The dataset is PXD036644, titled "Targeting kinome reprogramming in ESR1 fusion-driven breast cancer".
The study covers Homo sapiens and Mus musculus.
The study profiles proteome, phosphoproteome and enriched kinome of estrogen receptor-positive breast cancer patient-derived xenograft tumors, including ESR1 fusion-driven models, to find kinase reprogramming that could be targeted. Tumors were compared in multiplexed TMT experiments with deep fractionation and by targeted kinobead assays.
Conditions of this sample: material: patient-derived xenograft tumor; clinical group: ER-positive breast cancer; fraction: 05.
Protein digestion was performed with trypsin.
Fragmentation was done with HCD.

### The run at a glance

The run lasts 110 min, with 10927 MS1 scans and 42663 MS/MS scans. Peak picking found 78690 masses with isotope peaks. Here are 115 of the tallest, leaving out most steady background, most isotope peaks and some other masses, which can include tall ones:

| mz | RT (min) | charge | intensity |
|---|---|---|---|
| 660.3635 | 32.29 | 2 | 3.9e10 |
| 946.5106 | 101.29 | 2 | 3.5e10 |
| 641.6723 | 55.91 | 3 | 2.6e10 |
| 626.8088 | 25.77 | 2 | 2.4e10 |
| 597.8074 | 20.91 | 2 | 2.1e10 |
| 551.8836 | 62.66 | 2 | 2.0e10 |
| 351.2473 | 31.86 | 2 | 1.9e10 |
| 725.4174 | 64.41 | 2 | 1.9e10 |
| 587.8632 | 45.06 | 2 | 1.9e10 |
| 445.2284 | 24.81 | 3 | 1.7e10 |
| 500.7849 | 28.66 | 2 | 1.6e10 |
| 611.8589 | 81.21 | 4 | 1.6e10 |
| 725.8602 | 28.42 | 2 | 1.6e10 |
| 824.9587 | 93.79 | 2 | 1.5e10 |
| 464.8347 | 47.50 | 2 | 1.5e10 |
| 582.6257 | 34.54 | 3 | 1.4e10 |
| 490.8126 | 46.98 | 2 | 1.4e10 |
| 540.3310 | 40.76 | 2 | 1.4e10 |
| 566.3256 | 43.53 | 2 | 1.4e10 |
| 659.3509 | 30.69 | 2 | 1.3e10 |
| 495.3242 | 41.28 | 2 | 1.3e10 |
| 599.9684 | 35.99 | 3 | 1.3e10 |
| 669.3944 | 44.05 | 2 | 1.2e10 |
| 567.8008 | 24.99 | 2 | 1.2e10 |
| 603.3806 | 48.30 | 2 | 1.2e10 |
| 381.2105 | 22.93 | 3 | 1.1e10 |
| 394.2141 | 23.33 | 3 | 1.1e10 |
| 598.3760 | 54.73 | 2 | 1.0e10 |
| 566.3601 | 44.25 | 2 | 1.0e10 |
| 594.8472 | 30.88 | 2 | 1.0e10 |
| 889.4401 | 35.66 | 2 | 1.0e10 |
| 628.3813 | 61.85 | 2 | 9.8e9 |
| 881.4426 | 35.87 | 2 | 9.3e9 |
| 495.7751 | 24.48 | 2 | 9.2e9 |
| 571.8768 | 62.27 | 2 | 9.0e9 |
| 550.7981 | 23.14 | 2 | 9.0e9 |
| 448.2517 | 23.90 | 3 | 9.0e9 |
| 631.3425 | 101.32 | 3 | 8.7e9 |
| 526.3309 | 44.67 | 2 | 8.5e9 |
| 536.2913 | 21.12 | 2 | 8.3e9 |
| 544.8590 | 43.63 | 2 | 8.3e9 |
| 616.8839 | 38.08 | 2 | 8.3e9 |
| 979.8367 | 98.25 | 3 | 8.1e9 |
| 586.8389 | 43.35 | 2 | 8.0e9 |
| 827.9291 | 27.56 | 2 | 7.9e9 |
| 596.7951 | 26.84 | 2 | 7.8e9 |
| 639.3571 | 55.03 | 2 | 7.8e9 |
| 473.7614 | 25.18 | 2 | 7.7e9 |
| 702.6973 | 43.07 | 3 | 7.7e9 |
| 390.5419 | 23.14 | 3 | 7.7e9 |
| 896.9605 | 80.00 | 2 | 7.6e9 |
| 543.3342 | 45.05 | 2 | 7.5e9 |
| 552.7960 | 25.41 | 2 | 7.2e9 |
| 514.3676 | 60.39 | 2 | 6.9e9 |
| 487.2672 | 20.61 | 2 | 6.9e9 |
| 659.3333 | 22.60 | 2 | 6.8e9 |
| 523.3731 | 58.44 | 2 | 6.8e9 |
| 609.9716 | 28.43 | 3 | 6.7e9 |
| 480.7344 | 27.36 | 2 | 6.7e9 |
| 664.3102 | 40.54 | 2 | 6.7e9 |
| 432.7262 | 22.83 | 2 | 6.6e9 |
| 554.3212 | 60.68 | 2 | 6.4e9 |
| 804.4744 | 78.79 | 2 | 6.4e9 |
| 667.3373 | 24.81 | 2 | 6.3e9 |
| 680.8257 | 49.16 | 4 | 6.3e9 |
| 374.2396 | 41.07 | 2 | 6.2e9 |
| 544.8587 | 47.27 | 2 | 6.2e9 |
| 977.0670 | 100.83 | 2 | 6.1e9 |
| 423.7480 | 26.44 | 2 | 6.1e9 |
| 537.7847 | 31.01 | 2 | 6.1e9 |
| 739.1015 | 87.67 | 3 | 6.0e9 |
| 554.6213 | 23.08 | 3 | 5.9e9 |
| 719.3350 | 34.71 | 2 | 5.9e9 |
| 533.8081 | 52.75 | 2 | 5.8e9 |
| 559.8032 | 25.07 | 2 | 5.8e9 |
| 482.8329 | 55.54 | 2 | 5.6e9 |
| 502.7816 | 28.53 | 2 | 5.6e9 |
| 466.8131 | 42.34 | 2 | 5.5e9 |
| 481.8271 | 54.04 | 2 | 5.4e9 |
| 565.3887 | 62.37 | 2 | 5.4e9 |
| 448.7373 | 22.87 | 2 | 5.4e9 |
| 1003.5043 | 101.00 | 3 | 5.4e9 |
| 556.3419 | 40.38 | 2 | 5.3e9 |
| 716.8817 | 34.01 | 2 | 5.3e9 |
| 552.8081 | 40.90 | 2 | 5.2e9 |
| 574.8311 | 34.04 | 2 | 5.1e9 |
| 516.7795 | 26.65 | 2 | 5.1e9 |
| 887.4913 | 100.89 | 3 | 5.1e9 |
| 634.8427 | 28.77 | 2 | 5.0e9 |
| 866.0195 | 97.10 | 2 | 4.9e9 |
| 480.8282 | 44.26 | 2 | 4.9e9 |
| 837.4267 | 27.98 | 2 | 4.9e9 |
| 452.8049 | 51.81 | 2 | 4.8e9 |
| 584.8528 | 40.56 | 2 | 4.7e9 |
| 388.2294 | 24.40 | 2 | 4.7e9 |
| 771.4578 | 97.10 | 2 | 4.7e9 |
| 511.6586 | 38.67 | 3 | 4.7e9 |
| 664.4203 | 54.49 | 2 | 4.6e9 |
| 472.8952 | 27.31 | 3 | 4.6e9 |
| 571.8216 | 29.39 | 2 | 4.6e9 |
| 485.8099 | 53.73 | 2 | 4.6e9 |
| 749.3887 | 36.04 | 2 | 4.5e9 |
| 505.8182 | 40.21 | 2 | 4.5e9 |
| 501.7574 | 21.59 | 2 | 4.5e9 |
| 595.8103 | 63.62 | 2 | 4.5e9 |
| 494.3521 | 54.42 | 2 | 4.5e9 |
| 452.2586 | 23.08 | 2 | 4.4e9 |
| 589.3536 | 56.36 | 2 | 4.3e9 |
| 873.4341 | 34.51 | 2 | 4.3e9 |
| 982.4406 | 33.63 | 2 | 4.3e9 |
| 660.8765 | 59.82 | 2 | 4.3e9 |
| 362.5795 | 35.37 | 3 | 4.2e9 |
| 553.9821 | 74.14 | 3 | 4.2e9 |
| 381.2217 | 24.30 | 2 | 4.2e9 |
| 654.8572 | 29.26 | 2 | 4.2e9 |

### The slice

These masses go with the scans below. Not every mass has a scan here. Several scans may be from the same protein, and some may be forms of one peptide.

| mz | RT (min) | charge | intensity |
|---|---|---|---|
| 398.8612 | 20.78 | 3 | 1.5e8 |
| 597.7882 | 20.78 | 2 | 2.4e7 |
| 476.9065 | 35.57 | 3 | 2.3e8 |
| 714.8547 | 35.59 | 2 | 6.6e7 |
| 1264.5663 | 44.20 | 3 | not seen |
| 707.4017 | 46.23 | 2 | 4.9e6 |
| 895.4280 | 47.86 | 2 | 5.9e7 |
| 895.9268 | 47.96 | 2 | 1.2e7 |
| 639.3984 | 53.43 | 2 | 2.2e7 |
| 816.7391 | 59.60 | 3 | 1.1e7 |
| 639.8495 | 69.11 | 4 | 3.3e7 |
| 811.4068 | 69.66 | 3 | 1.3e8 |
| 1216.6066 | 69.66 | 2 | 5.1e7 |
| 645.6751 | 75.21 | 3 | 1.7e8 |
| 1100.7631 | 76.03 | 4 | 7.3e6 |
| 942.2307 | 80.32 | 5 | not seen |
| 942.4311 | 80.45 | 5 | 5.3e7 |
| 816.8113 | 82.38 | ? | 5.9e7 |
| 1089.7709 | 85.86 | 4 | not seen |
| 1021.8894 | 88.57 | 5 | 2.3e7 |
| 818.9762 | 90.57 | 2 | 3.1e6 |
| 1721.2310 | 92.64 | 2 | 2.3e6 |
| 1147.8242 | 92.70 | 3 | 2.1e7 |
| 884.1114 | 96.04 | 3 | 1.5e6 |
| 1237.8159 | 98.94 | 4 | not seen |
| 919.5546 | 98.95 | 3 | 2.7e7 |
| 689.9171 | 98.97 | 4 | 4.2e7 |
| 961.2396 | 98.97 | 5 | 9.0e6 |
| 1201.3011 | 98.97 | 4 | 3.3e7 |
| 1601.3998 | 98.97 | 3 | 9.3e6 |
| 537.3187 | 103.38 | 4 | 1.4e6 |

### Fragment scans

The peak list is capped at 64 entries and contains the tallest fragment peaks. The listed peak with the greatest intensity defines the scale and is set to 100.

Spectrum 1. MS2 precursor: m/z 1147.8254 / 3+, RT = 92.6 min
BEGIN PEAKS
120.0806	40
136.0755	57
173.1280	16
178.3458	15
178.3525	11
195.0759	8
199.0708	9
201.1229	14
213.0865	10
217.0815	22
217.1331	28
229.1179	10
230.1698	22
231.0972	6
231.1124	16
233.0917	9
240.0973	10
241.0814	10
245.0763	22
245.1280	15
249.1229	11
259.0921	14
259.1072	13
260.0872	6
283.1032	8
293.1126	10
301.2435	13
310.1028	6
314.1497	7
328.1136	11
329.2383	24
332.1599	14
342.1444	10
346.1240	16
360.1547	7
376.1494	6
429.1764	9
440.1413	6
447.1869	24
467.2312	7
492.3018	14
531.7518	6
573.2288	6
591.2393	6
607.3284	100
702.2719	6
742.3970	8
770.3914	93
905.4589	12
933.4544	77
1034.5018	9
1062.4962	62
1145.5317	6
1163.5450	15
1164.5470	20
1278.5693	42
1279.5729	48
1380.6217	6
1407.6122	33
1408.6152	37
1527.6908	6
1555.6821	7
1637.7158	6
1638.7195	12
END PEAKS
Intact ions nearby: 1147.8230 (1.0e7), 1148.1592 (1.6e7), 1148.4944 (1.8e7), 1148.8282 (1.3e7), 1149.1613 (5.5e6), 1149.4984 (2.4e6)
Suggested sequence: [+229.1629]-VYDYYETDEFTVEEYSAPFSDGSEQGNA
Match probability: 0.90
Peak labels: 607.3284 (b(3)+); 770.3914 (b(4)+); 933.4544 (b(5)+); 1062.4962 (b(6)+); 136.0755 (immonium Y); 1279.5729 (b(8)+ isotope); 1278.5693 (b(8)+); 120.0806 (immonium F); 1408.6152 (b(9)+ isotope); 1407.6122 (b(9)+); 217.1331 (internal PF-CO); 329.2383 (b(1)+); 447.1869 (internal PFSD); 245.0763 (internal DE); 230.1698 (cleaved tag); 217.0815 (internal TD); 1164.5470 (b(7)+ isotope); 231.1124 (internal FT-H2O); 173.1280 (internal TV-CO); 346.1240 (internal ETD); 245.1280 (internal PF); 1163.5450 (b(7)+); 259.0921 (internal EE); 201.1229 (internal TV); 492.3018 (b(2)+); 332.1599 (internal PFS); 301.2435 (a(1)+); 905.4589 (a(5)+); 328.1136 (internal ETD-H2O); 249.1229 (internal FT); 293.1126 (internal YE); 241.0814 (internal EE-H2O); 229.1179 (internal VE); 213.0865 (internal ET-H2O); 1034.5018 (a(6)+); 199.0708 (internal TD-H2O); 742.3970 (a(4)+); 314.1497 (internal PFS-H2O); 231.0972 (internal ET); 1145.5317 (b(7)-H2O+); 591.2393 (internal PFSDGS); 1637.7158 (b(11)-H2O+); 260.0872 (internal SDG)

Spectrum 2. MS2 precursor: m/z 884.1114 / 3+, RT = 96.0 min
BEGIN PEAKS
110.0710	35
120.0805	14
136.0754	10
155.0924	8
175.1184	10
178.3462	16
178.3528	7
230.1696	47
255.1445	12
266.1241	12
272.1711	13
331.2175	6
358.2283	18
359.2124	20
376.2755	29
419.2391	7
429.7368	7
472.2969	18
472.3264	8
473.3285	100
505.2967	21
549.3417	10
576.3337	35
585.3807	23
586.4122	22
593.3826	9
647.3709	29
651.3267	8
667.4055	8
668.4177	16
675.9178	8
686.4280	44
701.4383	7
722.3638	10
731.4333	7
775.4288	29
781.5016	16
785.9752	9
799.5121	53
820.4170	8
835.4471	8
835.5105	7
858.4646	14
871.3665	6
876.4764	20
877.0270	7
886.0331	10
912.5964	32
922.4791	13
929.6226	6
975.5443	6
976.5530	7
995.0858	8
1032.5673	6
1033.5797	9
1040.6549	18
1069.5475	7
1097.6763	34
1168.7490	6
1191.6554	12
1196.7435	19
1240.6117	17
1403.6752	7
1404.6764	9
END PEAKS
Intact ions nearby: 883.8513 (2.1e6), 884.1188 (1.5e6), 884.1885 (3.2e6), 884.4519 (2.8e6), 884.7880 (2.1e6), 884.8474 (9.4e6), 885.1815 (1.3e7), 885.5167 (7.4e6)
Suggested sequence: [+229.1629]-QFAAQTVGNTYGNFSLATMFPR
Match probability: 0.99
Peak labels: 230.1696 (cleaved tag); 576.3337 (b(3)+); 775.4288 (b(5)+); 647.3709 (b(4)+); 505.2967 (b(2)+); 876.4764 (b(6)+); 358.2283 (b(1)+); 1240.6117 (y(11)+); 858.4646 (b(6)-H2O+); 120.0805 (immonium F); 922.4791 (y(8)+); 272.1711 (y(2)+); 255.1445 (y(2)-NH3+); 175.1184 (y(1)+); 722.3638 (y(6)+); 136.0754 (immonium Y); 1404.6764 (y(12)+ isotope); 651.3267 (y(5)+); 835.4471 (y(7)+); 1069.5475 (y(9)+); 419.2391 (y(3)+); 1403.6752 (y(12)+); 975.5443 (b(7)+); 1032.5673 (b(8)+)
Further peaks fit a co-eluting peptide: [+229.1629]-EILTLLQGVHQGTGFQDIPK[+229.1629], charge 3, m/z 884.85; its peaks: 376.2755 (y(1)+); 472.2969 (b(2)+); 473.3285 (y(2)+); 585.3807 (b(3)+); 586.4122 (y(3)+); 686.4280 (b(4)+); 701.4383 (y(4)+); 799.5121 (b(5)+); 912.5964 (b(6)+); 1033.5797 (y(7)+); 1040.6549 (b(7)+); 1097.6763 (b(8)+); 1191.6554 (y(9)+); 1196.7435 (b(9)+)

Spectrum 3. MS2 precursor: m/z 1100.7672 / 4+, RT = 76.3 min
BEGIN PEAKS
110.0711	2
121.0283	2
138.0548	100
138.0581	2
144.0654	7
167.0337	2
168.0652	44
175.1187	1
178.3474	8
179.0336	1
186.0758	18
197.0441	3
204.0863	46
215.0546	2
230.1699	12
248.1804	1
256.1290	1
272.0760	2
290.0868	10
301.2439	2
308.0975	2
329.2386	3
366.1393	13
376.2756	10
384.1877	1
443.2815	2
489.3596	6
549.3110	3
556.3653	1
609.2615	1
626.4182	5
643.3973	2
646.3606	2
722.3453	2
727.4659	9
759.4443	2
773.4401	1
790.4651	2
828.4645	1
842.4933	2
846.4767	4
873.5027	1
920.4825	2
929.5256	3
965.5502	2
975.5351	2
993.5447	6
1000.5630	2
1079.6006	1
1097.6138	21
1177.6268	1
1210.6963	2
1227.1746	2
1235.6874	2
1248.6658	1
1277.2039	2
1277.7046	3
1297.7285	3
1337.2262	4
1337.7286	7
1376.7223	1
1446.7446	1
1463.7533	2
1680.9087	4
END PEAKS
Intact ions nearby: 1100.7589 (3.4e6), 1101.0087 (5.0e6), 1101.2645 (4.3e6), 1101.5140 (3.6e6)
Suggested sequence: [+229.1629]-VN[+1929.6719]LSFPSAQSLPASDTHLK[+229.1629]
Match probability: 0.90
Peak labels: 138.0548 (oxonium HexNAc fragment); 204.0863 (oxonium HexNAc); 168.0652 (oxonium HexNAc-2H2O); 1097.6138 (y(8)+); 186.0758 (oxonium HexNAc-H2O); 366.1393 (oxonium HexHexNAc); 230.1699 (cleaved tag); 290.0868 (oxonium NeuGc-H2O); 376.2756 (y(1)+); 727.4659 (y(4)+); 1337.7286 (Y1++ isotope); 144.0654 (oxonium HexNAc fragment); 489.3596 (y(2)+); 626.4182 (y(3)+); 1680.9087 (y(14)+); 1337.2262 (Y1++); 549.3110 (y(8)++); 929.5256 (y(6)+); 1297.7285 (y(10)+); 329.2386 (b(1)+); 790.4651 (b(5)+); 1235.6874 (Y0++); 301.2439 (a(1)+); 443.2815 (b(2)+); 1210.6963 (y(9)+); 643.3973 (b(4)+); 842.4933 (y(5)+); 1000.5630 (y(7)+); 110.0711 (immonium H); 308.0975 (oxonium NeuGc); 609.2615 (internal PASDTH); 556.3653 (b(3)+); 384.1877 (internal PSAQ); 773.4401 (b(5)-NH3+); 1079.6006 (y(8)-H2O+); 256.1290 (internal PSA)

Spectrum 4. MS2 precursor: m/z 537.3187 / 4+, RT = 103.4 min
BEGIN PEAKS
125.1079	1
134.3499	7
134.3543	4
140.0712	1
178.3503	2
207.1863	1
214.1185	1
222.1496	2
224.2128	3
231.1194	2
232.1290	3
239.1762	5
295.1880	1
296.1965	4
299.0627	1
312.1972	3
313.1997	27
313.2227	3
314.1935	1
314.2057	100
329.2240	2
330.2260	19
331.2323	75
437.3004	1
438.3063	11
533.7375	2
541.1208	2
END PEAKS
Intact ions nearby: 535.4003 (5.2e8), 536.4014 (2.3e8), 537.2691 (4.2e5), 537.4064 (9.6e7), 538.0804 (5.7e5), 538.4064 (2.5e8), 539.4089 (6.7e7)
Suggested sequence: no reliable match

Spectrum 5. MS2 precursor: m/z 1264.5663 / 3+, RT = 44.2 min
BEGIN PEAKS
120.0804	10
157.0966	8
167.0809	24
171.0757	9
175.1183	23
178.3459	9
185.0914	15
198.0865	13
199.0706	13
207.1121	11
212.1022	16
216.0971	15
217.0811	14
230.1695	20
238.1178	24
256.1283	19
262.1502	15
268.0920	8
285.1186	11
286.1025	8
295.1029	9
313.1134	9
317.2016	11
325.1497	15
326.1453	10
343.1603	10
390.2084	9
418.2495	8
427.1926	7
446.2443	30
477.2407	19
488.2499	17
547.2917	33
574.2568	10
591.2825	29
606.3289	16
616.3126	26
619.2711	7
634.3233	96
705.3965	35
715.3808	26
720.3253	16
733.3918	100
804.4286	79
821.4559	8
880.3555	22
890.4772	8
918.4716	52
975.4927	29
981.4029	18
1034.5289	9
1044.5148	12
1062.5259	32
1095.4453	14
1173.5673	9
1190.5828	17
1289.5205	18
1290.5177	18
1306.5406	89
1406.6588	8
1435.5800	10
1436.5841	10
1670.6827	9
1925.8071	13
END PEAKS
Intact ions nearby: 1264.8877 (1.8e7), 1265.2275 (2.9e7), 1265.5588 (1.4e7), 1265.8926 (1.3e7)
Suggested sequence: [+229.1629]-SETSVANGSQSESSVSTPSASFEPNNTC[+57.0215]ENSQSR
Match probability: 0.99
Peak labels: 733.3918 (b(5)+); 634.3233 (b(4)+); 1306.5406 (y(11)+); 804.4286 (b(6)+); 918.4716 (b(7)+); 705.3965 (a(5)+); 547.2917 (b(3)+); 1062.5259 (b(9)+); 446.2443 (b(2)+); 975.4927 (b(8)+); 591.2825 (y(5)+); 715.3808 (b(5)-H2O+); 616.3126 (b(4)-H2O+); 167.0809 (internal PS-H2O); 238.1178 (internal PSA-H2O); 175.1183 (y(1)+); 880.3555 (y(7)+); 230.1695 (cleaved tag); 256.1283 (internal PSA); 477.2407 (y(4)+); 1290.5177 (y(11)-NH3+ isotope); 981.4029 (y(8)+); 1289.5205 (y(11)-NH3+); 1190.5828 (b(10)+); 212.1022 (internal PN); 606.3289 (a(4)+); 720.3253 (y(6)+); 216.0971 (internal SQ); 262.1502 (y(2)+); 185.0914 (internal PS); 1095.4453 (y(9)+); 217.0811 (internal SE); 198.0865 (internal SQ-H2O); 199.0706 (internal SE-H2O); 1044.5148 (b(9)-H2O+); 317.2016 (b(1)+); 1436.5841 (y(12)+ isotope); 326.1453 (internal PNN); 574.2568 (y(5)-NH3+); 343.1603 (internal PSAS); 1435.5800 (y(12)+); 120.0804 (immonium F); 390.2084 (y(3)+); 1034.5289 (a(9)+); 1406.6588 (b(12)+); 418.2495 (a(2)+); 890.4772 (a(7)+); 157.0966 (internal PS-CO); 427.1926 (internal PNNT); 619.2711 (internal PSASFE)

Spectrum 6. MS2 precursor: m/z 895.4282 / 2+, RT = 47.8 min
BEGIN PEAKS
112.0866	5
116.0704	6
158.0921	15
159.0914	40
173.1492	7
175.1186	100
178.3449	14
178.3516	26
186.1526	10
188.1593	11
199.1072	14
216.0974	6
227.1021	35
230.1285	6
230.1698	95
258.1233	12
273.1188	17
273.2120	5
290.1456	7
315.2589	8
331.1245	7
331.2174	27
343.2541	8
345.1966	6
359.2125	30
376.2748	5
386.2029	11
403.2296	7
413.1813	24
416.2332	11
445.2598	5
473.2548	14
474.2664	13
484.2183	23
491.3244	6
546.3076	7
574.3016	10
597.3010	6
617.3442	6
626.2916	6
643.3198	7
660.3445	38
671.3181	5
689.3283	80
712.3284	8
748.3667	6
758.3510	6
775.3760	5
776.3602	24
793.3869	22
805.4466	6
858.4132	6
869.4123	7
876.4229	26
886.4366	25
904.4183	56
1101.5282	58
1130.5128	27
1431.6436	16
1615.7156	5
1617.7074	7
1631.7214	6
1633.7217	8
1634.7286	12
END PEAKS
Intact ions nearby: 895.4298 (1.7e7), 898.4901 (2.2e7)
Suggested sequence: [+229.1629]-EGGTDSQPEWALDR
Match probability: 0.99
Peak labels: 175.1186 (y(1)+); 230.1698 (cleaved tag); 689.3283 (b(5)+); 1101.5282 (y(9)+); 904.4183 (b(7)+); 159.0914 (immonium W); 660.3445 (y(5)+); 227.1021 (internal PE); 359.2125 (b(1)+); 1130.5128 (b(9)+); 331.2174 (a(1)+); 876.4229 (a(7)+); 886.4366 (y(7)+); 776.3602 (b(6)+); 413.1813 (internal PEW); 484.2183 (internal PEWA); 273.1188 (y(2)-NH3+); 1431.6436 (y(13)+); 158.0921 (y(1)-NH3+); 199.1072 (internal PE-CO); 473.2548 (b(3)+); 474.2664 (y(4)+); 258.1233 (internal WA); 386.2029 (y(3)-NH3+); 416.2332 (b(2)+); 574.3016 (b(4)+); 712.3284 (internal PEWALD); 290.1456 (y(2)+); 331.1245 (internal DSQ); 546.3076 (a(4)+); 869.4123 (y(7)-NH3+); 643.3198 (y(5)-NH3+); 403.2296 (y(3)+); 230.1285 (internal WA-CO); 748.3667 (a(6)+); 758.3510 (b(6)-H2O+); 216.0974 (internal SQ); 597.3010 (internal PEWAL); 112.0866 (immonium R-NH3); 445.2598 (a(3)+); 671.3181 (b(5)-H2O+)

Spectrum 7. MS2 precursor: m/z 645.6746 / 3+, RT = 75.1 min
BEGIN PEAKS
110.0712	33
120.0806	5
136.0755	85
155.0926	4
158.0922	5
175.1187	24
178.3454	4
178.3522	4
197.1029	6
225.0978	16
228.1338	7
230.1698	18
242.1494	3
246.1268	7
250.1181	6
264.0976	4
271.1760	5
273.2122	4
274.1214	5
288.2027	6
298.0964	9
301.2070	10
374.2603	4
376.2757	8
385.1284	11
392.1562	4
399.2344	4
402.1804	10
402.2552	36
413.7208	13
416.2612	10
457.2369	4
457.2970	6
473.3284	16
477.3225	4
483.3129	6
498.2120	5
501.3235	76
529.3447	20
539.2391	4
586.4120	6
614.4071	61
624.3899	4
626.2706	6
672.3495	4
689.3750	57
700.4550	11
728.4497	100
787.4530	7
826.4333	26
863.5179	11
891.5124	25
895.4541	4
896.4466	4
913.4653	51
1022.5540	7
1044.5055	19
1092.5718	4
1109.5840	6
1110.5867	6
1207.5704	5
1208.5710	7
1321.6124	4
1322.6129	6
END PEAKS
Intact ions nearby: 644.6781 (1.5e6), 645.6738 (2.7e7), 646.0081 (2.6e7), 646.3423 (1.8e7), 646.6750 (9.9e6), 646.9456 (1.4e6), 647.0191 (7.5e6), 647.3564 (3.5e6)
Suggested sequence: [+229.1629]-ATVLNYMSHC[+57.0215]IQIR
Match probability: 0.99
Peak labels: 728.4497 (b(5)+); 136.0755 (immonium Y); 501.3235 (b(3)+); 614.4071 (b(4)+); 689.3750 (y(5)+); 913.4653 (y(7)+); 402.2552 (b(2)+); 110.0712 (immonium H); 826.4333 (y(6)+); 891.5124 (b(6)+); 175.1187 (y(1)+); 529.3447 (y(4)+); 1044.5055 (y(8)+); 230.1698 (cleaved tag); 473.3284 (a(3)+); 225.0978 (internal SH); 413.7208 (y(6)++); 385.1284 (internal SHC[+57.0215]); 700.4550 (a(5)+); 863.5179 (a(6)+); 301.2070 (b(1)+); 402.1804 (internal C[+57.0215]IQ); 416.2612 (y(3)+); 298.0964 (internal HC[+57.0215]); 1022.5540 (b(7)+); 228.1338 (internal LN); 246.1268 (internal C[+57.0215]I-CO); 1208.5710 (y(9)+ isotope); 483.3129 (b(3)-H2O+); 288.2027 (y(2)+); 1110.5867 (b(8)+ isotope); 1109.5840 (b(8)+); 1322.6129 (y(10)+ isotope); 197.1029 (internal SH-CO); 586.4120 (a(4)+); 158.0922 (y(1)-NH3+); 274.1214 (internal C[+57.0215]I); 271.1760 (y(2)-NH3+); 498.2120 (internal SHC[+57.0215]I); 1207.5704 (y(9)+); 672.3495 (y(5)-NH3+); 539.2391 (internal HC[+57.0215]IQ); 374.2603 (a(2)+); 895.4541 (y(7)-H2O+); 457.2369 (y(7)++); 1321.6124 (y(10)+); 896.4466 (y(7)-NH3+); 273.2122 (a(1)+); 399.2344 (y(3)-NH3+); 242.1494 (internal IQ)

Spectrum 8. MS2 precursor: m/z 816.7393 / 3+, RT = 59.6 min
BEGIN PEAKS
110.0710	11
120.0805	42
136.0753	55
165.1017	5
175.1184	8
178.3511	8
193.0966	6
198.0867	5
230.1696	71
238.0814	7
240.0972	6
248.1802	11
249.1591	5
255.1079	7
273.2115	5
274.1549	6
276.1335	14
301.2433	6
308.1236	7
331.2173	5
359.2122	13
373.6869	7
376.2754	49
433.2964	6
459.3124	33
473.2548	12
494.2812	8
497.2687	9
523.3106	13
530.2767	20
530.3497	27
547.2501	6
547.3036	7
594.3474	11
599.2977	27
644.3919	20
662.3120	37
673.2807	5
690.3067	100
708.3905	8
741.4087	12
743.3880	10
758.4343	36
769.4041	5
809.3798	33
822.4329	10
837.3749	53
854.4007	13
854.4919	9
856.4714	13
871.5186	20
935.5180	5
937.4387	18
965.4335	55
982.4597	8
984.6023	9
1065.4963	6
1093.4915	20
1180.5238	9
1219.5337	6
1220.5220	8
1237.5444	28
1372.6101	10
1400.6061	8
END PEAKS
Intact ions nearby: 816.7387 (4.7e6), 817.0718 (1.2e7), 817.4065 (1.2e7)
Suggested sequence: [+229.1629]-ENGC[+57.0215]FQQSGYLLNNAM[+15.9949]K[+229.1629]
Match probability: 0.99
Peak labels: 690.3067 (b(4)+); 230.1696 (cleaved tag); 136.0753 (immonium Y); 965.4335 (b(6)+); 837.3749 (b(5)+); 376.2754 (y(1)+); 120.0805 (immonium F); 662.3120 (a(4)+); 758.4343 (y(5)-CH4SO+); 809.3798 (a(5)+); 459.3124 (y(2)-CH4SO+); 1237.5444 (b(9)+); 530.3497 (y(3)-CH4SO+); 530.2767 (b(3)+); 871.5186 (y(6)-CH4SO+); 644.3919 (y(4)-CH4SO+); 1093.4915 (b(7)+); 937.4387 (a(6)+); 276.1335 (internal FQ); 523.3106 (y(2)+); 359.2122 (b(1)+); 473.2548 (b(2)+); 594.3474 (y(3)+); 1372.6101 (a(10)+); 822.4329 (y(5)+); 1180.5238 (b(8)+); 984.6023 (y(7)-CH4SO+); 1400.6061 (b(10)+); 708.3905 (y(4)+); 1220.5220 (b(9)-NH3+); 308.1236 (internal SGY); 1219.5337 (b(9)-H2O+); 1065.4963 (a(7)+); 331.2173 (a(1)+); 673.2807 (b(4)-NH3+); 935.5180 (y(6)+)

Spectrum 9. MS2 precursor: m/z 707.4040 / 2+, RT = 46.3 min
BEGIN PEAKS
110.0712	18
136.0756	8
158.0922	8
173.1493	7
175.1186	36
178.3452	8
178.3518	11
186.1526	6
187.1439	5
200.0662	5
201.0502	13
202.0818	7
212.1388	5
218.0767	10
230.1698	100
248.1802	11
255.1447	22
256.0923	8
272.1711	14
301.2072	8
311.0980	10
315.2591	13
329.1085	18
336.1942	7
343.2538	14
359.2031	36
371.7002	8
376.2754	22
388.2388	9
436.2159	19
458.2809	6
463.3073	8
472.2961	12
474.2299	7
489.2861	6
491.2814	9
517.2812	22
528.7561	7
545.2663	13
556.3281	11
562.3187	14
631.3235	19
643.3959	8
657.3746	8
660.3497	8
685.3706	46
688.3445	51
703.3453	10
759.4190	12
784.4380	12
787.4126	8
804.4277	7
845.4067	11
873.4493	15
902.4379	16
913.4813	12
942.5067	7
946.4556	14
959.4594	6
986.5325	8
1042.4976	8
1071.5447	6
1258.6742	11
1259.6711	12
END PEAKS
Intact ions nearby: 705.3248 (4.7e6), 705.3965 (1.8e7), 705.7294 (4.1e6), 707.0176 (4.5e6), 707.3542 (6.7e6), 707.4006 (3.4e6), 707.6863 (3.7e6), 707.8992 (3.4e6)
Suggested sequence: [+229.1629]-IESSGTFSK[+229.1629]
Match probability: 0.99
Peak labels: 230.1698 (cleaved tag); 685.3706 (b(5)-H2O+); 376.2754 (y(1)+); 343.2538 (b(1)+); 315.2591 (a(1)+); 472.2961 (b(2)+); 463.3073 (y(2)+); 804.4277 (b(6)+); 942.5067 (y(7)+); 1071.5447 (y(8)+)

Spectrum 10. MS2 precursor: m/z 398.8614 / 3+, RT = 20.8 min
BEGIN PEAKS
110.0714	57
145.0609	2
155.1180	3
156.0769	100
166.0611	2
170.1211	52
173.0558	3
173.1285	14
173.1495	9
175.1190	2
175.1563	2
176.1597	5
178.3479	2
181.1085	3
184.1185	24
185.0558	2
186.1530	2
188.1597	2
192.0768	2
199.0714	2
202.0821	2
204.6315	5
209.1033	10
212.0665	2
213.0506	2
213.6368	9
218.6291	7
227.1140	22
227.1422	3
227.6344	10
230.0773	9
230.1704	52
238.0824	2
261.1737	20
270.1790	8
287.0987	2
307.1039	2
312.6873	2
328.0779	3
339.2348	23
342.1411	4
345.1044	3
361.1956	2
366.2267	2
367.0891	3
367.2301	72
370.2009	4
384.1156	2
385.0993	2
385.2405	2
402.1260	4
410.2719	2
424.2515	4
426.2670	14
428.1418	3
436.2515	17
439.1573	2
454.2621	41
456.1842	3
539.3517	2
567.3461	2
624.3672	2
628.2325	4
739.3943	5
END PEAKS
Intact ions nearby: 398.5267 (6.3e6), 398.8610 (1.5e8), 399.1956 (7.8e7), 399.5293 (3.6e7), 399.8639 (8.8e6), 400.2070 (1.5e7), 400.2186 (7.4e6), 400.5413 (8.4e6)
Suggested sequence: [+229.1629]-HSLGDNDAH
Match probability: 0.99
Peak labels: 156.0769 (y(1)+); 367.2301 (b(1)+); 110.0714 (immonium H); 230.1704 (cleaved tag); 454.2621 (b(2)+); 184.1185 (b(1)++); 339.2348 (a(1)+); 227.1140 (y(2)+); 436.2515 (b(2)-H2O+); 426.2670 (a(2)+); 227.6344 (b(2)++); 209.1033 (y(2)-H2O+); 230.0773 (internal DN); 218.6291 (b(2)-H2O++); 739.3943 (b(5)+); 628.2325 (y(6)+); 402.1260 (internal GDND); 342.1411 (y(3)+); 370.2009 (b(5)++); 173.0558 (internal GD); 345.1044 (internal DND); 456.1842 (y(4)+); 567.3461 (b(3)+); 624.3672 (b(4)+); 287.0987 (internal GDN); 361.1956 (b(5)-H2O++); 202.0821 (internal DN-CO); 539.3517 (a(3)+); 312.6873 (b(4)++); 439.1573 (y(4)-NH3+); 145.0609 (internal GD-CO)

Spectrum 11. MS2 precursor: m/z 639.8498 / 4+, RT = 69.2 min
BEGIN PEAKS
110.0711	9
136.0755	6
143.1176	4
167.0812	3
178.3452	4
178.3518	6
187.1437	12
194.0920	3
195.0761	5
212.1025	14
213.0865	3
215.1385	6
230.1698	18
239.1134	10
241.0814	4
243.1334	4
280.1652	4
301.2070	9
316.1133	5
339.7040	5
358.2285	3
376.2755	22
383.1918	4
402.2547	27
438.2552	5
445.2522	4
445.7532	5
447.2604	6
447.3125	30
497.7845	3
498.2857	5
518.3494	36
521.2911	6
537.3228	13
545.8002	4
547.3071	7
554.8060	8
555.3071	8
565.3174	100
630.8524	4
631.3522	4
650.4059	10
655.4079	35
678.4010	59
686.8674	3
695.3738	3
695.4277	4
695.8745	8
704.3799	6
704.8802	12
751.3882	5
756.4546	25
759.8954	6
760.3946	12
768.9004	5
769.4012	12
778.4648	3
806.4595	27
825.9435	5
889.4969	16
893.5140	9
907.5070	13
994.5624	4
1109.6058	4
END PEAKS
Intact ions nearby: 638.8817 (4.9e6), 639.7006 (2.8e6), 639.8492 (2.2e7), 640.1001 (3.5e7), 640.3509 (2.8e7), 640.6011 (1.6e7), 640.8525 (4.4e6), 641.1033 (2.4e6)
Suggested sequence: [+229.1629]-ATYIQTIEEGINTHTHAAK[+229.1629]
Match probability: 0.99
Peak labels: 565.3174 (b(3)+); 678.4010 (b(4)+); 518.3494 (y(3)+); 655.4079 (y(4)+); 447.3125 (y(2)+); 402.2547 (b(2)+); 806.4595 (b(5)+); 756.4546 (y(5)+); 376.2755 (y(1)+); 230.1698 (cleaved tag); 889.4969 (b(6)-H2O+); 537.3228 (a(3)+); 907.5070 (b(6)+); 760.3946 (y(12)-NH3++); 187.1437 (internal TI-CO); 239.1134 (internal TH); 650.4059 (a(4)+); 110.0711 (immonium H); 893.5140 (y(6)+); 301.2070 (b(1)+); 555.3071 (y(8)++ isotope); 554.8060 (y(8)++); 547.3071 (b(3)-H2O+); 136.0755 (immonium Y); 759.8954 (y(12)-H2O++); 447.2604 (y(6)++); 215.1385 (internal TI); 704.3799 (y(11)++); 768.9004 (y(12)++); 316.1133 (internal EEG); 438.2552 (y(6)-H2O++); 631.3522 (y(10)-H2O++ isotope); 994.5624 (y(7)+); 545.8002 (y(8)-H2O++); 243.1334 (internal IE); 630.8524 (y(10)-H2O++); 497.7845 (y(7)++); 695.3738 (y(11)-H2O++); 778.4648 (a(5)+)

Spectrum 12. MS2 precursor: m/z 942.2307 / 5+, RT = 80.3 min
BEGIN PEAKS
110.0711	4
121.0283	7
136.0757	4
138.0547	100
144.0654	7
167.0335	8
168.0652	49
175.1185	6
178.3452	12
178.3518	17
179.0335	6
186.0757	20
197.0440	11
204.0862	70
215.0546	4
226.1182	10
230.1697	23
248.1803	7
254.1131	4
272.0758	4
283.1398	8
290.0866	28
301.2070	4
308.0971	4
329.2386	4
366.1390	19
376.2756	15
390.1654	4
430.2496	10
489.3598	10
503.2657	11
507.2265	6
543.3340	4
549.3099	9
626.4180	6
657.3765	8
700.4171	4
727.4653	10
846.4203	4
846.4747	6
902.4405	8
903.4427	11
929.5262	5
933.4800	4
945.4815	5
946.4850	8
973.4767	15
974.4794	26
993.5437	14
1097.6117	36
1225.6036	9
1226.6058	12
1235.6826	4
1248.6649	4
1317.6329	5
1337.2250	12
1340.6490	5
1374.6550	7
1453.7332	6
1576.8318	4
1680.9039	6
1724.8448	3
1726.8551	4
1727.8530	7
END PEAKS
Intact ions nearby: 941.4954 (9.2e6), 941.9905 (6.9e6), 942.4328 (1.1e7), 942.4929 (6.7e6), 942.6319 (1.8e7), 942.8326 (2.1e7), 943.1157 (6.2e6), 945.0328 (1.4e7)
Suggested sequence: [+229.1629]-VNLSFPSAQSLPASDTHLK[+229.1629] carrying about 2237 Da of N-glycan of unsettled composition
Match probability: 0.90
Peak labels: 138.0547 (oxonium HexNAc fragment); 204.0862 (oxonium HexNAc); 168.0652 (oxonium HexNAc-2H2O); 1097.6117 (y(8)+); 290.0866 (oxonium NeuGc-H2O); 230.1697 (cleaved tag); 186.0757 (oxonium HexNAc-H2O); 366.1390 (oxonium HexHexNAc); 376.2756 (y(1)+); 1337.2250 (Y1++); 489.3598 (y(2)+); 727.4653 (y(4)+); 549.3099 (y(8)++); 144.0654 (oxonium HexNAc fragment); 1680.9039 (y(14)+); 626.4180 (y(3)+); 929.5262 (y(6)+); 308.0971 (oxonium NeuGc); 110.0711 (immonium H); 1235.6826 (Y0++); 329.2386 (b(1)+)

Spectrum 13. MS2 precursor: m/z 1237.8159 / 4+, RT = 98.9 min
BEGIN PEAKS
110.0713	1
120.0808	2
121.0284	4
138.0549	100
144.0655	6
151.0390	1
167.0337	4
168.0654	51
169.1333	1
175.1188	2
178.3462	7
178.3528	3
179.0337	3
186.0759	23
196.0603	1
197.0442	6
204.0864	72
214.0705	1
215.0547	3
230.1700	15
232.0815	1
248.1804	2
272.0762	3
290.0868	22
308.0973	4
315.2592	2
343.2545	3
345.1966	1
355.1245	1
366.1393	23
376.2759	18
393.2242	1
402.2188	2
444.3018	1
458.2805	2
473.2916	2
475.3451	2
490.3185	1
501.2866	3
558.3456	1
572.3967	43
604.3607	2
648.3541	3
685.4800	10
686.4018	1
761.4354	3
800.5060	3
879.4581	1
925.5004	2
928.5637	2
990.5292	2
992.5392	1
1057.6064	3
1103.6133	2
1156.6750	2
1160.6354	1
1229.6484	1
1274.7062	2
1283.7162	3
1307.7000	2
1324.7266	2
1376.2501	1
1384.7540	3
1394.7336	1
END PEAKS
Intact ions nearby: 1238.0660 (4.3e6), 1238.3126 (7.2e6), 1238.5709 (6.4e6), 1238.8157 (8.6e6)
Suggested sequence: no confident match

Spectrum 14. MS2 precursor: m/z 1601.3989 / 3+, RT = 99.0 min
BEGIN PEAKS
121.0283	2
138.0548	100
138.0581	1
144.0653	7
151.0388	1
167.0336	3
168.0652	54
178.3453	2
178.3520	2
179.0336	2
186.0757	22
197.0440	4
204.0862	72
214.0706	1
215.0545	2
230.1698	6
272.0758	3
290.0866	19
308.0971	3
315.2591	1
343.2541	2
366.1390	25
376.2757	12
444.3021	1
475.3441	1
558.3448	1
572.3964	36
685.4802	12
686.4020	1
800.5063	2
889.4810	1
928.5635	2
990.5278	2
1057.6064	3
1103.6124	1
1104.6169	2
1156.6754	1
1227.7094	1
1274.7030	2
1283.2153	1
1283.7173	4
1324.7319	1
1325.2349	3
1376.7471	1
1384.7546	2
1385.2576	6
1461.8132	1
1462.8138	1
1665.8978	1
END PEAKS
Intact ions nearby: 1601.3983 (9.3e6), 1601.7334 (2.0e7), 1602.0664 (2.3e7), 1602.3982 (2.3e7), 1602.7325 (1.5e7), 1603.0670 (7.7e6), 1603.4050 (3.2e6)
Suggested sequence: [+229.1629]-LTN[+2236.7623]QTLGFSFAVEQDIPVK[+229.1629]
Match probability: 0.90
Peak labels: 138.0548 (oxonium HexNAc fragment); 204.0862 (oxonium HexNAc); 168.0652 (oxonium HexNAc-2H2O); 572.3964 (y(3)+); 366.1390 (oxonium HexHexNAc); 186.0757 (oxonium HexNAc-H2O); 290.0866 (oxonium NeuGc-H2O); 376.2757 (y(1)+); 685.4802 (y(4)+); 144.0653 (oxonium HexNAc fragment); 230.1698 (cleaved tag); 1283.7173 (Y0++ isotope); 308.0971 (oxonium NeuGc); 1057.6064 (y(7)+); 343.2541 (b(1)+); 800.5063 (y(5)+); 928.5635 (y(6)+); 1384.7546 (Y1++); 1104.6169 (b(8)+); 1156.6754 (y(8)+); 1283.2153 (Y0++); 1665.8978 (y(13)+); 558.3448 (b(3)+); 1462.8138 (y(11)+ isotope); 1227.7094 (y(9)+); 1461.8132 (y(11)+); 315.2591 (a(1)+); 475.3441 (y(2)+); 444.3021 (b(2)+); 686.4020 (b(4)+)

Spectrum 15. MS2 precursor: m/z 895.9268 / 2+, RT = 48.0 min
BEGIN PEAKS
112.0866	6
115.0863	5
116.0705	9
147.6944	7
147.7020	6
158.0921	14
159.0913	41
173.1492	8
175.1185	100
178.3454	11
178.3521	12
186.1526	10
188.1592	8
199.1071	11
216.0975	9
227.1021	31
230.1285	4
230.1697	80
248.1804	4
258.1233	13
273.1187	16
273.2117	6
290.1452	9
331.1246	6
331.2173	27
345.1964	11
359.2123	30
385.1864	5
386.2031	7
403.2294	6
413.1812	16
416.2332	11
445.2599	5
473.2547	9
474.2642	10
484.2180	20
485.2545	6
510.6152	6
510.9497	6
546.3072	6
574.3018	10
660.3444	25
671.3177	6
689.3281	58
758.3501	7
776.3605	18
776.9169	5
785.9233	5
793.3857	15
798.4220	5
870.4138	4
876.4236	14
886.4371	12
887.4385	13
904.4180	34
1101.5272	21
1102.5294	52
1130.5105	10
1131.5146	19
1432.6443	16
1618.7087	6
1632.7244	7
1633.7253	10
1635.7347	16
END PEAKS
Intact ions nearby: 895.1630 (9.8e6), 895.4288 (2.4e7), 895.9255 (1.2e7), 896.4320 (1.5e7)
Suggested sequence: [+229.1629]-EGGTDSQPEWALDR isolated at M+1
Match probability: 0.90
Peak labels: 175.1185 (y(1)+); 230.1697 (cleaved tag); 689.3281 (b(5)+); 1102.5294 (y(9)+ isotope); 159.0913 (immonium W); 904.4180 (b(7)+); 227.1021 (internal PE); 359.2123 (b(1)+); 331.2173 (a(1)+); 660.3444 (y(5)+); 1101.5272 (y(9)+); 484.2180 (internal PEWA); 1131.5146 (b(9)+ isotope); 776.3605 (b(6)+); 273.1187 (y(2)-NH3+); 413.1812 (internal PEW); 876.4236 (a(7)+); 158.0921 (y(1)-NH3+); 258.1233 (internal WA); 887.4385 (y(7)+ isotope); 886.4371 (y(7)+); 199.1071 (internal PE-CO); 416.2332 (b(2)+); 474.2642 (y(4)+); 1130.5105 (b(9)+); 574.3018 (b(4)+); 473.2547 (b(3)+); 216.0975 (internal SQ); 290.1452 (y(2)+); 758.3501 (b(6)-H2O+); 386.2031 (y(3)-NH3+); 403.2294 (y(3)+); 671.3177 (b(5)-H2O+); 546.3072 (a(4)+); 331.1246 (internal DSQ); 112.0866 (immonium R-NH3); 445.2599 (a(3)+); 230.1285 (internal WA-CO)

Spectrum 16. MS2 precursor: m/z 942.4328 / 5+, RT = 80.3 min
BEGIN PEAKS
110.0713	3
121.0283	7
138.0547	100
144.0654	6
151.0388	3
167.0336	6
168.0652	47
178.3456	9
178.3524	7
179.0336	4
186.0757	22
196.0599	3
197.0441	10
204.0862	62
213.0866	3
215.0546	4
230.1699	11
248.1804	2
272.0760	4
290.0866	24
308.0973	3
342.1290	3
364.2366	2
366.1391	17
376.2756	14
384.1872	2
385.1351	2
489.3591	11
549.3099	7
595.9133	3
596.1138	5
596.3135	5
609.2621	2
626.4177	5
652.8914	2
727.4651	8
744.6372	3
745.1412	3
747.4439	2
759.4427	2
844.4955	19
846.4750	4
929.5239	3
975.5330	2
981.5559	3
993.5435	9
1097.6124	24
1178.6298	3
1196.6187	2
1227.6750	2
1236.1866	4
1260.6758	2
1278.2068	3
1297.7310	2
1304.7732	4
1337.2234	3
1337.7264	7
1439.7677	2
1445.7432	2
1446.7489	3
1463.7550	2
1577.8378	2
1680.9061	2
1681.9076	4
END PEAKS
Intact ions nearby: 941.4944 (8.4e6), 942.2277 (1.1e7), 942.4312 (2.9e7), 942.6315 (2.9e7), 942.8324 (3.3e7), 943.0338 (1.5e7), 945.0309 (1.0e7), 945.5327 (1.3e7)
Suggested sequence: no confident match

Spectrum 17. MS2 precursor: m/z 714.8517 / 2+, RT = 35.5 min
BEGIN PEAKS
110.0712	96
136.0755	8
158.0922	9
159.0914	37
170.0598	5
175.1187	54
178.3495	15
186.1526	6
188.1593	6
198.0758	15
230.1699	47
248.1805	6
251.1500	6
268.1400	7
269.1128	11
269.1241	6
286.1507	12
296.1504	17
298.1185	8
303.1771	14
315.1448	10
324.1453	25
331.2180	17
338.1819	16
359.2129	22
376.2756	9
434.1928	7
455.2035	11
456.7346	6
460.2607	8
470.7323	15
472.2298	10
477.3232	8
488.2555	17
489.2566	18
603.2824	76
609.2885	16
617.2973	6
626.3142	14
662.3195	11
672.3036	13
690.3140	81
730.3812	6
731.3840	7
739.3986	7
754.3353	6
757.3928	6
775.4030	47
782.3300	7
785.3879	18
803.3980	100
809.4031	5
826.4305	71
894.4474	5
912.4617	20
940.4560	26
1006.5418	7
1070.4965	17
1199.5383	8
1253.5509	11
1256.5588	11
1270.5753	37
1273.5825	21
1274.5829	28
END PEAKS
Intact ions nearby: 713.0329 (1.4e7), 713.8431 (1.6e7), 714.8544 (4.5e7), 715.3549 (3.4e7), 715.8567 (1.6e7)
Suggested sequence: [+229.1629]-EEDSLHWQR
Match probability: 0.99
Peak labels: 803.3980 (b(5)+); 110.0712 (immonium H); 690.3140 (b(4)+); 603.2824 (b(3)+); 826.4305 (y(6)+); 175.1187 (y(1)+); 775.4030 (a(5)+); 230.1699 (cleaved tag); 159.0914 (immonium W); 940.4560 (b(6)+); 324.1453 (internal HW); 359.2129 (b(1)+); 912.4617 (a(6)+); 785.3879 (b(5)-H2O+); 489.2566 (y(3)+); 1070.4965 (y(8)+); 488.2555 (b(2)+); 331.2180 (a(1)+); 296.1504 (internal HW-CO); 609.2885 (y(4)-NH3+); 338.1819 (internal SLH); 470.7323 (b(6)++); 626.3142 (y(4)+); 303.1771 (y(2)+); 672.3036 (b(4)-H2O+); 286.1507 (y(2)-NH3+); 662.3195 (a(4)+); 315.1448 (internal WQ); 472.2298 (y(3)-NH3+); 158.0922 (y(1)-NH3+); 460.2607 (a(2)+); 739.3986 (y(5)+); 251.1500 (internal LH); 809.4031 (y(6)-NH3+)

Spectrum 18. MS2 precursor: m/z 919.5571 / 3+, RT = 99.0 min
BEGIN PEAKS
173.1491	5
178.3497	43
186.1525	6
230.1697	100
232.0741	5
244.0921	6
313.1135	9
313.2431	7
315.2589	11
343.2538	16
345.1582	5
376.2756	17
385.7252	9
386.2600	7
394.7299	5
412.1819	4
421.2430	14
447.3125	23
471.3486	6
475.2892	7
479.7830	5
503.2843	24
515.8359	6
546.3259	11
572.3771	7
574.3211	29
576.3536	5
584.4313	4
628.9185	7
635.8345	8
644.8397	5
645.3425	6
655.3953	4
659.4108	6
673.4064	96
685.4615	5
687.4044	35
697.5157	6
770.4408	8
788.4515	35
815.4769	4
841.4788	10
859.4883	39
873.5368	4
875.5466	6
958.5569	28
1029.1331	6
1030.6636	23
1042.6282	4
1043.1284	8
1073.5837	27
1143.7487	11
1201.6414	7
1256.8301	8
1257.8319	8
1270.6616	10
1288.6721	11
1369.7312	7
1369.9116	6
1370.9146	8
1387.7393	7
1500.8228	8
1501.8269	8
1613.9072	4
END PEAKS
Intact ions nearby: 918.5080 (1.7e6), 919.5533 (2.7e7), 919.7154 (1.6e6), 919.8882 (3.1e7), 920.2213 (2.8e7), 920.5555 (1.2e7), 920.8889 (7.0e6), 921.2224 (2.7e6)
Suggested sequence: [+229.1629]-LC[+57.0215]ALTAVDQSVLLLK[+229.1629]PEAK[+229.1629]
Match probability: 0.99
Peak labels: 230.1697 (cleaved tag); 673.4064 (y(4)+); 859.4883 (b(6)+); 687.4044 (b(4)+); 788.4515 (b(5)+); 574.3211 (b(3)+); 958.5569 (b(7)+); 1073.5837 (b(8)+); 503.2843 (b(2)+); 447.3125 (y(2)+); 1030.6636 (y(5)+); 376.2756 (y(1)+); 343.2538 (b(1)+); 546.3259 (a(3)+); 1288.6721 (b(10)+); 1143.7487 (y(6)+); 315.2589 (a(1)+); 841.4788 (b(6)-H2O+); 1270.6616 (b(10)-H2O+); 1370.9146 (y(8)+ isotope); 1501.8269 (b(12)+ isotope); 770.4408 (b(5)-H2O+); 1257.8319 (y(7)+ isotope); 1043.1284 (b(15)++ isotope); 1500.8228 (b(12)+); 1256.8301 (y(7)+); 628.9185 (y(7)++); 1387.7393 (b(11)+); 1369.7312 (b(11)-H2O+); 572.3771 (y(6)++); 475.2892 (a(2)+); 1201.6414 (b(9)+); 659.4108 (a(4)+); 1369.9116 (y(8)+); 471.3486 (internal LK[+229.1629]); 244.0921 (internal DQ); 697.5157 (internal LLLK[+229.1629]); 515.8359 (y(5)++); 685.4615 (y(8)++); 576.3536 (y(3)+); 345.1582 (internal C[+57.0215]AL); 232.0741 (internal C[+57.0215]A); 1613.9072 (b(13)+); 584.4313 (internal LLK[+229.1629]); 1042.6282 (b(15)++); 655.3953 (y(4)-H2O+)

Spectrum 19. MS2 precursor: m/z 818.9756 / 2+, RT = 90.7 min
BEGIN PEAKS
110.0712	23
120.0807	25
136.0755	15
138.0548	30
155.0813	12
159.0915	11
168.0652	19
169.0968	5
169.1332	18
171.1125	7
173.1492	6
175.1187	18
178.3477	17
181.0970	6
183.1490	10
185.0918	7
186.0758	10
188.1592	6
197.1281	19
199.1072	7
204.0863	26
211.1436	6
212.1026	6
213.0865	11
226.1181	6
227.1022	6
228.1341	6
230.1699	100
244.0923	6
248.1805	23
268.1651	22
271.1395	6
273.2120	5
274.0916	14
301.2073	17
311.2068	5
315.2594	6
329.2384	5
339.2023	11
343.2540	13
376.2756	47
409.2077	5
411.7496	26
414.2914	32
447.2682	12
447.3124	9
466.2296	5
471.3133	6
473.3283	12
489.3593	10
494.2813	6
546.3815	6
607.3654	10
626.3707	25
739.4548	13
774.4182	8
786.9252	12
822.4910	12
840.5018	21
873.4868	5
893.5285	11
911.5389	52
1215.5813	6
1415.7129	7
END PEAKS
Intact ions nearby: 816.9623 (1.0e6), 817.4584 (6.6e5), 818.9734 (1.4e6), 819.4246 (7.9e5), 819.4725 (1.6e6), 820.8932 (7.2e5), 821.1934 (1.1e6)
Suggested sequence: not identified

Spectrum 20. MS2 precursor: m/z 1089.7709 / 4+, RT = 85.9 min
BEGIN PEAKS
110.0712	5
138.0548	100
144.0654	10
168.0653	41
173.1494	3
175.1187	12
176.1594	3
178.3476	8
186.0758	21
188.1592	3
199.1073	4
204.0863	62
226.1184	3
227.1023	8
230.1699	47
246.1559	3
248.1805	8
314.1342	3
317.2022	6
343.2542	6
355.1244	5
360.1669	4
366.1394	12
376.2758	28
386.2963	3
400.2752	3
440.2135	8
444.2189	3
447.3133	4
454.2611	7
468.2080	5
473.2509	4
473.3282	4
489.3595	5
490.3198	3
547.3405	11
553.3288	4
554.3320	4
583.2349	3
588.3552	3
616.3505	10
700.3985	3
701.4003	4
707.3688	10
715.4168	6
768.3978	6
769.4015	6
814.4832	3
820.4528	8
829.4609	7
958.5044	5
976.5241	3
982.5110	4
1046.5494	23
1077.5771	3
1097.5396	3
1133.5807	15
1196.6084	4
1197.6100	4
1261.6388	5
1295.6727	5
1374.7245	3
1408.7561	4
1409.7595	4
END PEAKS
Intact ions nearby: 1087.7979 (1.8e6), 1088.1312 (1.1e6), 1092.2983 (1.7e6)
Suggested sequence: not identified

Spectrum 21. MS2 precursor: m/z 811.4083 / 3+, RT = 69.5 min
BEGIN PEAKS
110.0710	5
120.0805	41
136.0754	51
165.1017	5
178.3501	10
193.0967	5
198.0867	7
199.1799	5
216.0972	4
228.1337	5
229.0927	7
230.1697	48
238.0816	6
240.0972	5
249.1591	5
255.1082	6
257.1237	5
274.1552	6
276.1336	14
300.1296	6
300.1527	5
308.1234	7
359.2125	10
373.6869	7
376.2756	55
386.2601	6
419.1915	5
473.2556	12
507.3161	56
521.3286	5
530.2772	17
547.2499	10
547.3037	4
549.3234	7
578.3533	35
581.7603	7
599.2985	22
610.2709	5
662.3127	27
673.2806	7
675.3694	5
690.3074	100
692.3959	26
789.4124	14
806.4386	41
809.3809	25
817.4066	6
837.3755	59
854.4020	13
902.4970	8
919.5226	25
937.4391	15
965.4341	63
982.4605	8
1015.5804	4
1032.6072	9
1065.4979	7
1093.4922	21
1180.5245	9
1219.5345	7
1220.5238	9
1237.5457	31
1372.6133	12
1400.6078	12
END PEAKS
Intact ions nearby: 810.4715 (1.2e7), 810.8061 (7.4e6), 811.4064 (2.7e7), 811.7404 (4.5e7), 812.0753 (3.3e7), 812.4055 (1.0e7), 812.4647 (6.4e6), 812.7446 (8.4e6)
Relative to scan 8, the neutral mass is about 15.99 Da lighter. The peaks in common include that scan's b(4)+, b(5)+, b(6)+, b(7)+, b(8)+, b(9)+, b(10)+ and y(1)+. Shifted by that mass: that scan's y(2)+ to 507.3161, y(3)+ to 578.3533, y(4)+ to 692.3959, y(5)+ to 806.4386, y(6)+ to 919.5226.
Suggested sequence: [+229.1629]-ENGC[+57.0215]FQQSGYLLNNAMK[+229.1629]
Match probability: 0.99
Peak labels: 690.3074 (b(4)+); 965.4341 (b(6)+); 837.3755 (b(5)+); 507.3161 (y(2)+); 376.2756 (y(1)+); 136.0754 (immonium Y); 230.1697 (cleaved tag); 120.0805 (immonium F); 806.4386 (y(5)+); 578.3533 (y(3)+); 1237.5457 (b(9)+); 662.3127 (a(4)+); 692.3959 (y(4)+); 809.3809 (a(5)+); 919.5226 (y(6)+); 1093.4922 (b(7)+); 530.2772 (b(3)+); 937.4391 (a(6)+); 789.4124 (y(5)-NH3+); 276.1336 (internal FQ); 473.2556 (b(2)+); 1400.6078 (b(10)+); 1372.6133 (a(10)+); 359.2125 (b(1)+); 1180.5245 (b(8)+); 1220.5238 (b(9)-NH3+); 1032.6072 (y(7)+); 902.4970 (y(6)-NH3+); 1065.4979 (a(7)+); 229.0927 (internal NN); 673.2806 (b(4)-NH3+); 308.1234 (internal SGY); 198.0867 (internal QS-H2O); 1219.5345 (b(9)-H2O+); 300.1296 (internal NNA); 675.3694 (y(4)-NH3+); 257.1237 (internal QQ); 228.1337 (internal LN); 1015.5804 (y(7)-NH3+); 216.0972 (internal QS)

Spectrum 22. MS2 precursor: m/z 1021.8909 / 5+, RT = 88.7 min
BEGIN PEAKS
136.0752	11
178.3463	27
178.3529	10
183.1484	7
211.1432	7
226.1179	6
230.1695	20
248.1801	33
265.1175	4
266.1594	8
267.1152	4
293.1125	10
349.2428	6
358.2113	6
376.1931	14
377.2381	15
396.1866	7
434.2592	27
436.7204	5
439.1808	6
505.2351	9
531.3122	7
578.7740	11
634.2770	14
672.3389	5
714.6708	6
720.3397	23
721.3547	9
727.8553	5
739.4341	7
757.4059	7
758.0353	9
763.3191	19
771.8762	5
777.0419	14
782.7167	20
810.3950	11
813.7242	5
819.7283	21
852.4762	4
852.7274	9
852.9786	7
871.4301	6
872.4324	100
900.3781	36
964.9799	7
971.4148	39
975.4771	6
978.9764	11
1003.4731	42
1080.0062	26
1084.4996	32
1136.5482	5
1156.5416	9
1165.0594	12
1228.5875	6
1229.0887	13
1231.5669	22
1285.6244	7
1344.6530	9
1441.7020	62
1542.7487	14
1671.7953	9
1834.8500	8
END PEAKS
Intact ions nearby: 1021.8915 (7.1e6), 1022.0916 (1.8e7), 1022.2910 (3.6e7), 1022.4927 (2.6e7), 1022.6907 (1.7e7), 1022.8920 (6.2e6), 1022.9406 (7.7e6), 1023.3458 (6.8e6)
Suggested sequence: unassigned

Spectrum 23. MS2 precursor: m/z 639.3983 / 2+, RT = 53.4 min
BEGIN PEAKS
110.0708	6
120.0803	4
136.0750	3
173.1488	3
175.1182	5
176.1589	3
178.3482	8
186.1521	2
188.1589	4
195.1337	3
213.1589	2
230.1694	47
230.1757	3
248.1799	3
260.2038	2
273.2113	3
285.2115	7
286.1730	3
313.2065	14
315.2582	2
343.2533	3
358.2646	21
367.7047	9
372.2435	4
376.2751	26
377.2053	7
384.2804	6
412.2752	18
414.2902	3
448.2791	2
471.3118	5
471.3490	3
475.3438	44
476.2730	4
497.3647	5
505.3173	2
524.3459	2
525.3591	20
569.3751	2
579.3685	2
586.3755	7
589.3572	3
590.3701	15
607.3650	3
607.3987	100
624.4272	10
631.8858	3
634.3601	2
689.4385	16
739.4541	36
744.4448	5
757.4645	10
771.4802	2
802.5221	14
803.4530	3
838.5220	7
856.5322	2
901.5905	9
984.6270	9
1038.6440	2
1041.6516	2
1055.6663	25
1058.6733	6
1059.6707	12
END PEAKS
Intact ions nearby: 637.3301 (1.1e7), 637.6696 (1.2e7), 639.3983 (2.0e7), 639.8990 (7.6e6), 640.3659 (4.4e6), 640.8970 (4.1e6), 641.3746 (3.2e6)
Suggested sequence: [+229.1629]-M[+15.9949]VIVDVK[+229.1629]
Match probability: 0.99
Peak labels: 607.3987 (precursor-CH4SO++); 230.1694 (cleaved tag); 475.3438 (y(2)+); 739.4541 (b(5)-CH4SO+); 376.2751 (y(1)+); 358.2646 (y(1)-H2O+); 525.3591 (b(3)-CH4SO+); 412.2752 (b(2)-CH4SO+); 689.4385 (y(4)+); 590.3701 (y(3)+); 802.5221 (y(5)+); 624.4272 (b(4)-CH4SO+); 901.5905 (y(6)+); 377.2053 (b(1)+); 838.5220 (b(6)-CH4SO+); 476.2730 (b(2)+); 803.4530 (b(5)+); 589.3572 (b(3)+); 448.2791 (a(2)+)

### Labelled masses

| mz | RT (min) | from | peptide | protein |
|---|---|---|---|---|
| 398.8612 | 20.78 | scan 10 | [+229.1629]-HSLGDNDAH | Pzp |
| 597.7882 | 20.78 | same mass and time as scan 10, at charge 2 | [+229.1629]-HSLGDNDAH | Pzp |
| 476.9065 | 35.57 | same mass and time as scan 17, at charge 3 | [+229.1629]-EEDSLHWQR | Pzp |
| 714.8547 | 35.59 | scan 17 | [+229.1629]-EEDSLHWQR | Pzp |
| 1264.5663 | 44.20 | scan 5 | [+229.1629]-SETSVANGSQSESSVSTPSASFEPNNTC[+57.0215]ENSQSR | UBXN4 |
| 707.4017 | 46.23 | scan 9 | [+229.1629]-IESSGTFSK[+229.1629] | Pzp |
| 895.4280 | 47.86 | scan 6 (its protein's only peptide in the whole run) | [+229.1629]-EGGTDSQPEWALDR | P4HTM (rests on one peptide) |
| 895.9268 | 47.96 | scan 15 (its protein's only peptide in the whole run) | [+229.1629]-EGGTDSQPEWALDR isolated at M+1 | P4HTM (rests on one peptide) |
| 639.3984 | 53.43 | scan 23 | [+229.1629]-M[+15.9949]VIVDVK[+229.1629] | Pzp |
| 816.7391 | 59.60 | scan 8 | [+229.1629]-ENGC[+57.0215]FQQSGYLLNNAM[+15.9949]K[+229.1629] | Pzp |
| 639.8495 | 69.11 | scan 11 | [+229.1629]-ATYIQTIEEGINTHTHAAK[+229.1629] | SVIL |
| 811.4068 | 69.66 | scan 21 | [+229.1629]-ENGC[+57.0215]FQQSGYLLNNAMK[+229.1629] | Pzp |
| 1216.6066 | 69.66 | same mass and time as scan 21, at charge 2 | [+229.1629]-ENGC[+57.0215]FQQSGYLLNNAMK[+229.1629] | Pzp |
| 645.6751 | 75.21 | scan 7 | [+229.1629]-ATVLNYMSHC[+57.0215]IQIR | Pzp |
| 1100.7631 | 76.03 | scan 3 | [+229.1629]-VN[+1929.6719]LSFPSAQSLPASDTHLK[+229.1629] | Pzp |
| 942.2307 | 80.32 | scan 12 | [+229.1629]-VNLSFPSAQSLPASDTHLK[+229.1629] carrying about 2237 Da of N-glycan of unsettled composition | Pzp |
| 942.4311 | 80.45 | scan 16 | unknown | - |
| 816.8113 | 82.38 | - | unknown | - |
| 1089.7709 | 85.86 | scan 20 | unknown | - |
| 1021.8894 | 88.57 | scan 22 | unknown | - |
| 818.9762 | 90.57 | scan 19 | unknown | - |
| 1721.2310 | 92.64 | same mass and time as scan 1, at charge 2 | [+229.1629]-VYDYYETDEFTVEEYSAPFSDGSEQGNA | Pzp |
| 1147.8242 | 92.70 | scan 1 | [+229.1629]-VYDYYETDEFTVEEYSAPFSDGSEQGNA | Pzp |
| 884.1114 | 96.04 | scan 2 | [+229.1629]-QFAAQTVGNTYGNFSLATMFPR | UBXN4 |
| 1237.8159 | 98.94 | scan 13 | unknown | - |
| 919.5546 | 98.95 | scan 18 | [+229.1629]-LC[+57.0215]ALTAVDQSVLLLK[+229.1629]PEAK[+229.1629] | Pzp |
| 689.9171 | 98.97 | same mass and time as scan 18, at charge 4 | [+229.1629]-LC[+57.0215]ALTAVDQSVLLLK[+229.1629]PEAK[+229.1629] | Pzp |
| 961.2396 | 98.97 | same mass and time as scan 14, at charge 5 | [+229.1629]-LTN[+2236.7623]QTLGFSFAVEQDIPVK[+229.1629] | Pzp |
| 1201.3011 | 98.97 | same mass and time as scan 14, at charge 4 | [+229.1629]-LTN[+2236.7623]QTLGFSFAVEQDIPVK[+229.1629] | Pzp |
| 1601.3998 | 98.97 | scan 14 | [+229.1629]-LTN[+2236.7623]QTLGFSFAVEQDIPVK[+229.1629] | Pzp |
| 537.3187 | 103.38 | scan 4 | unknown | - |

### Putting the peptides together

- Scans 1, 3, 7, 8, 9, 10, 12, 14, 17, 18, 21 and 23: 10 peptides of Pregnancy zone protein (Pzp, Q61838, Mus musculus). These scans cover residues 567-585, 593-611, 659-667, 824-837, 1089-1105, 1189-1197, 1298-1306, 1397-1403, 1441-1459 and 1468-1495 of its 1495 residues.
- Scans 2 and 5: 2 peptides of UBX domain-containing protein 4 (UBXN4, Q92575). These scans cover residues 117-150 and 347-368 of its 508 residues.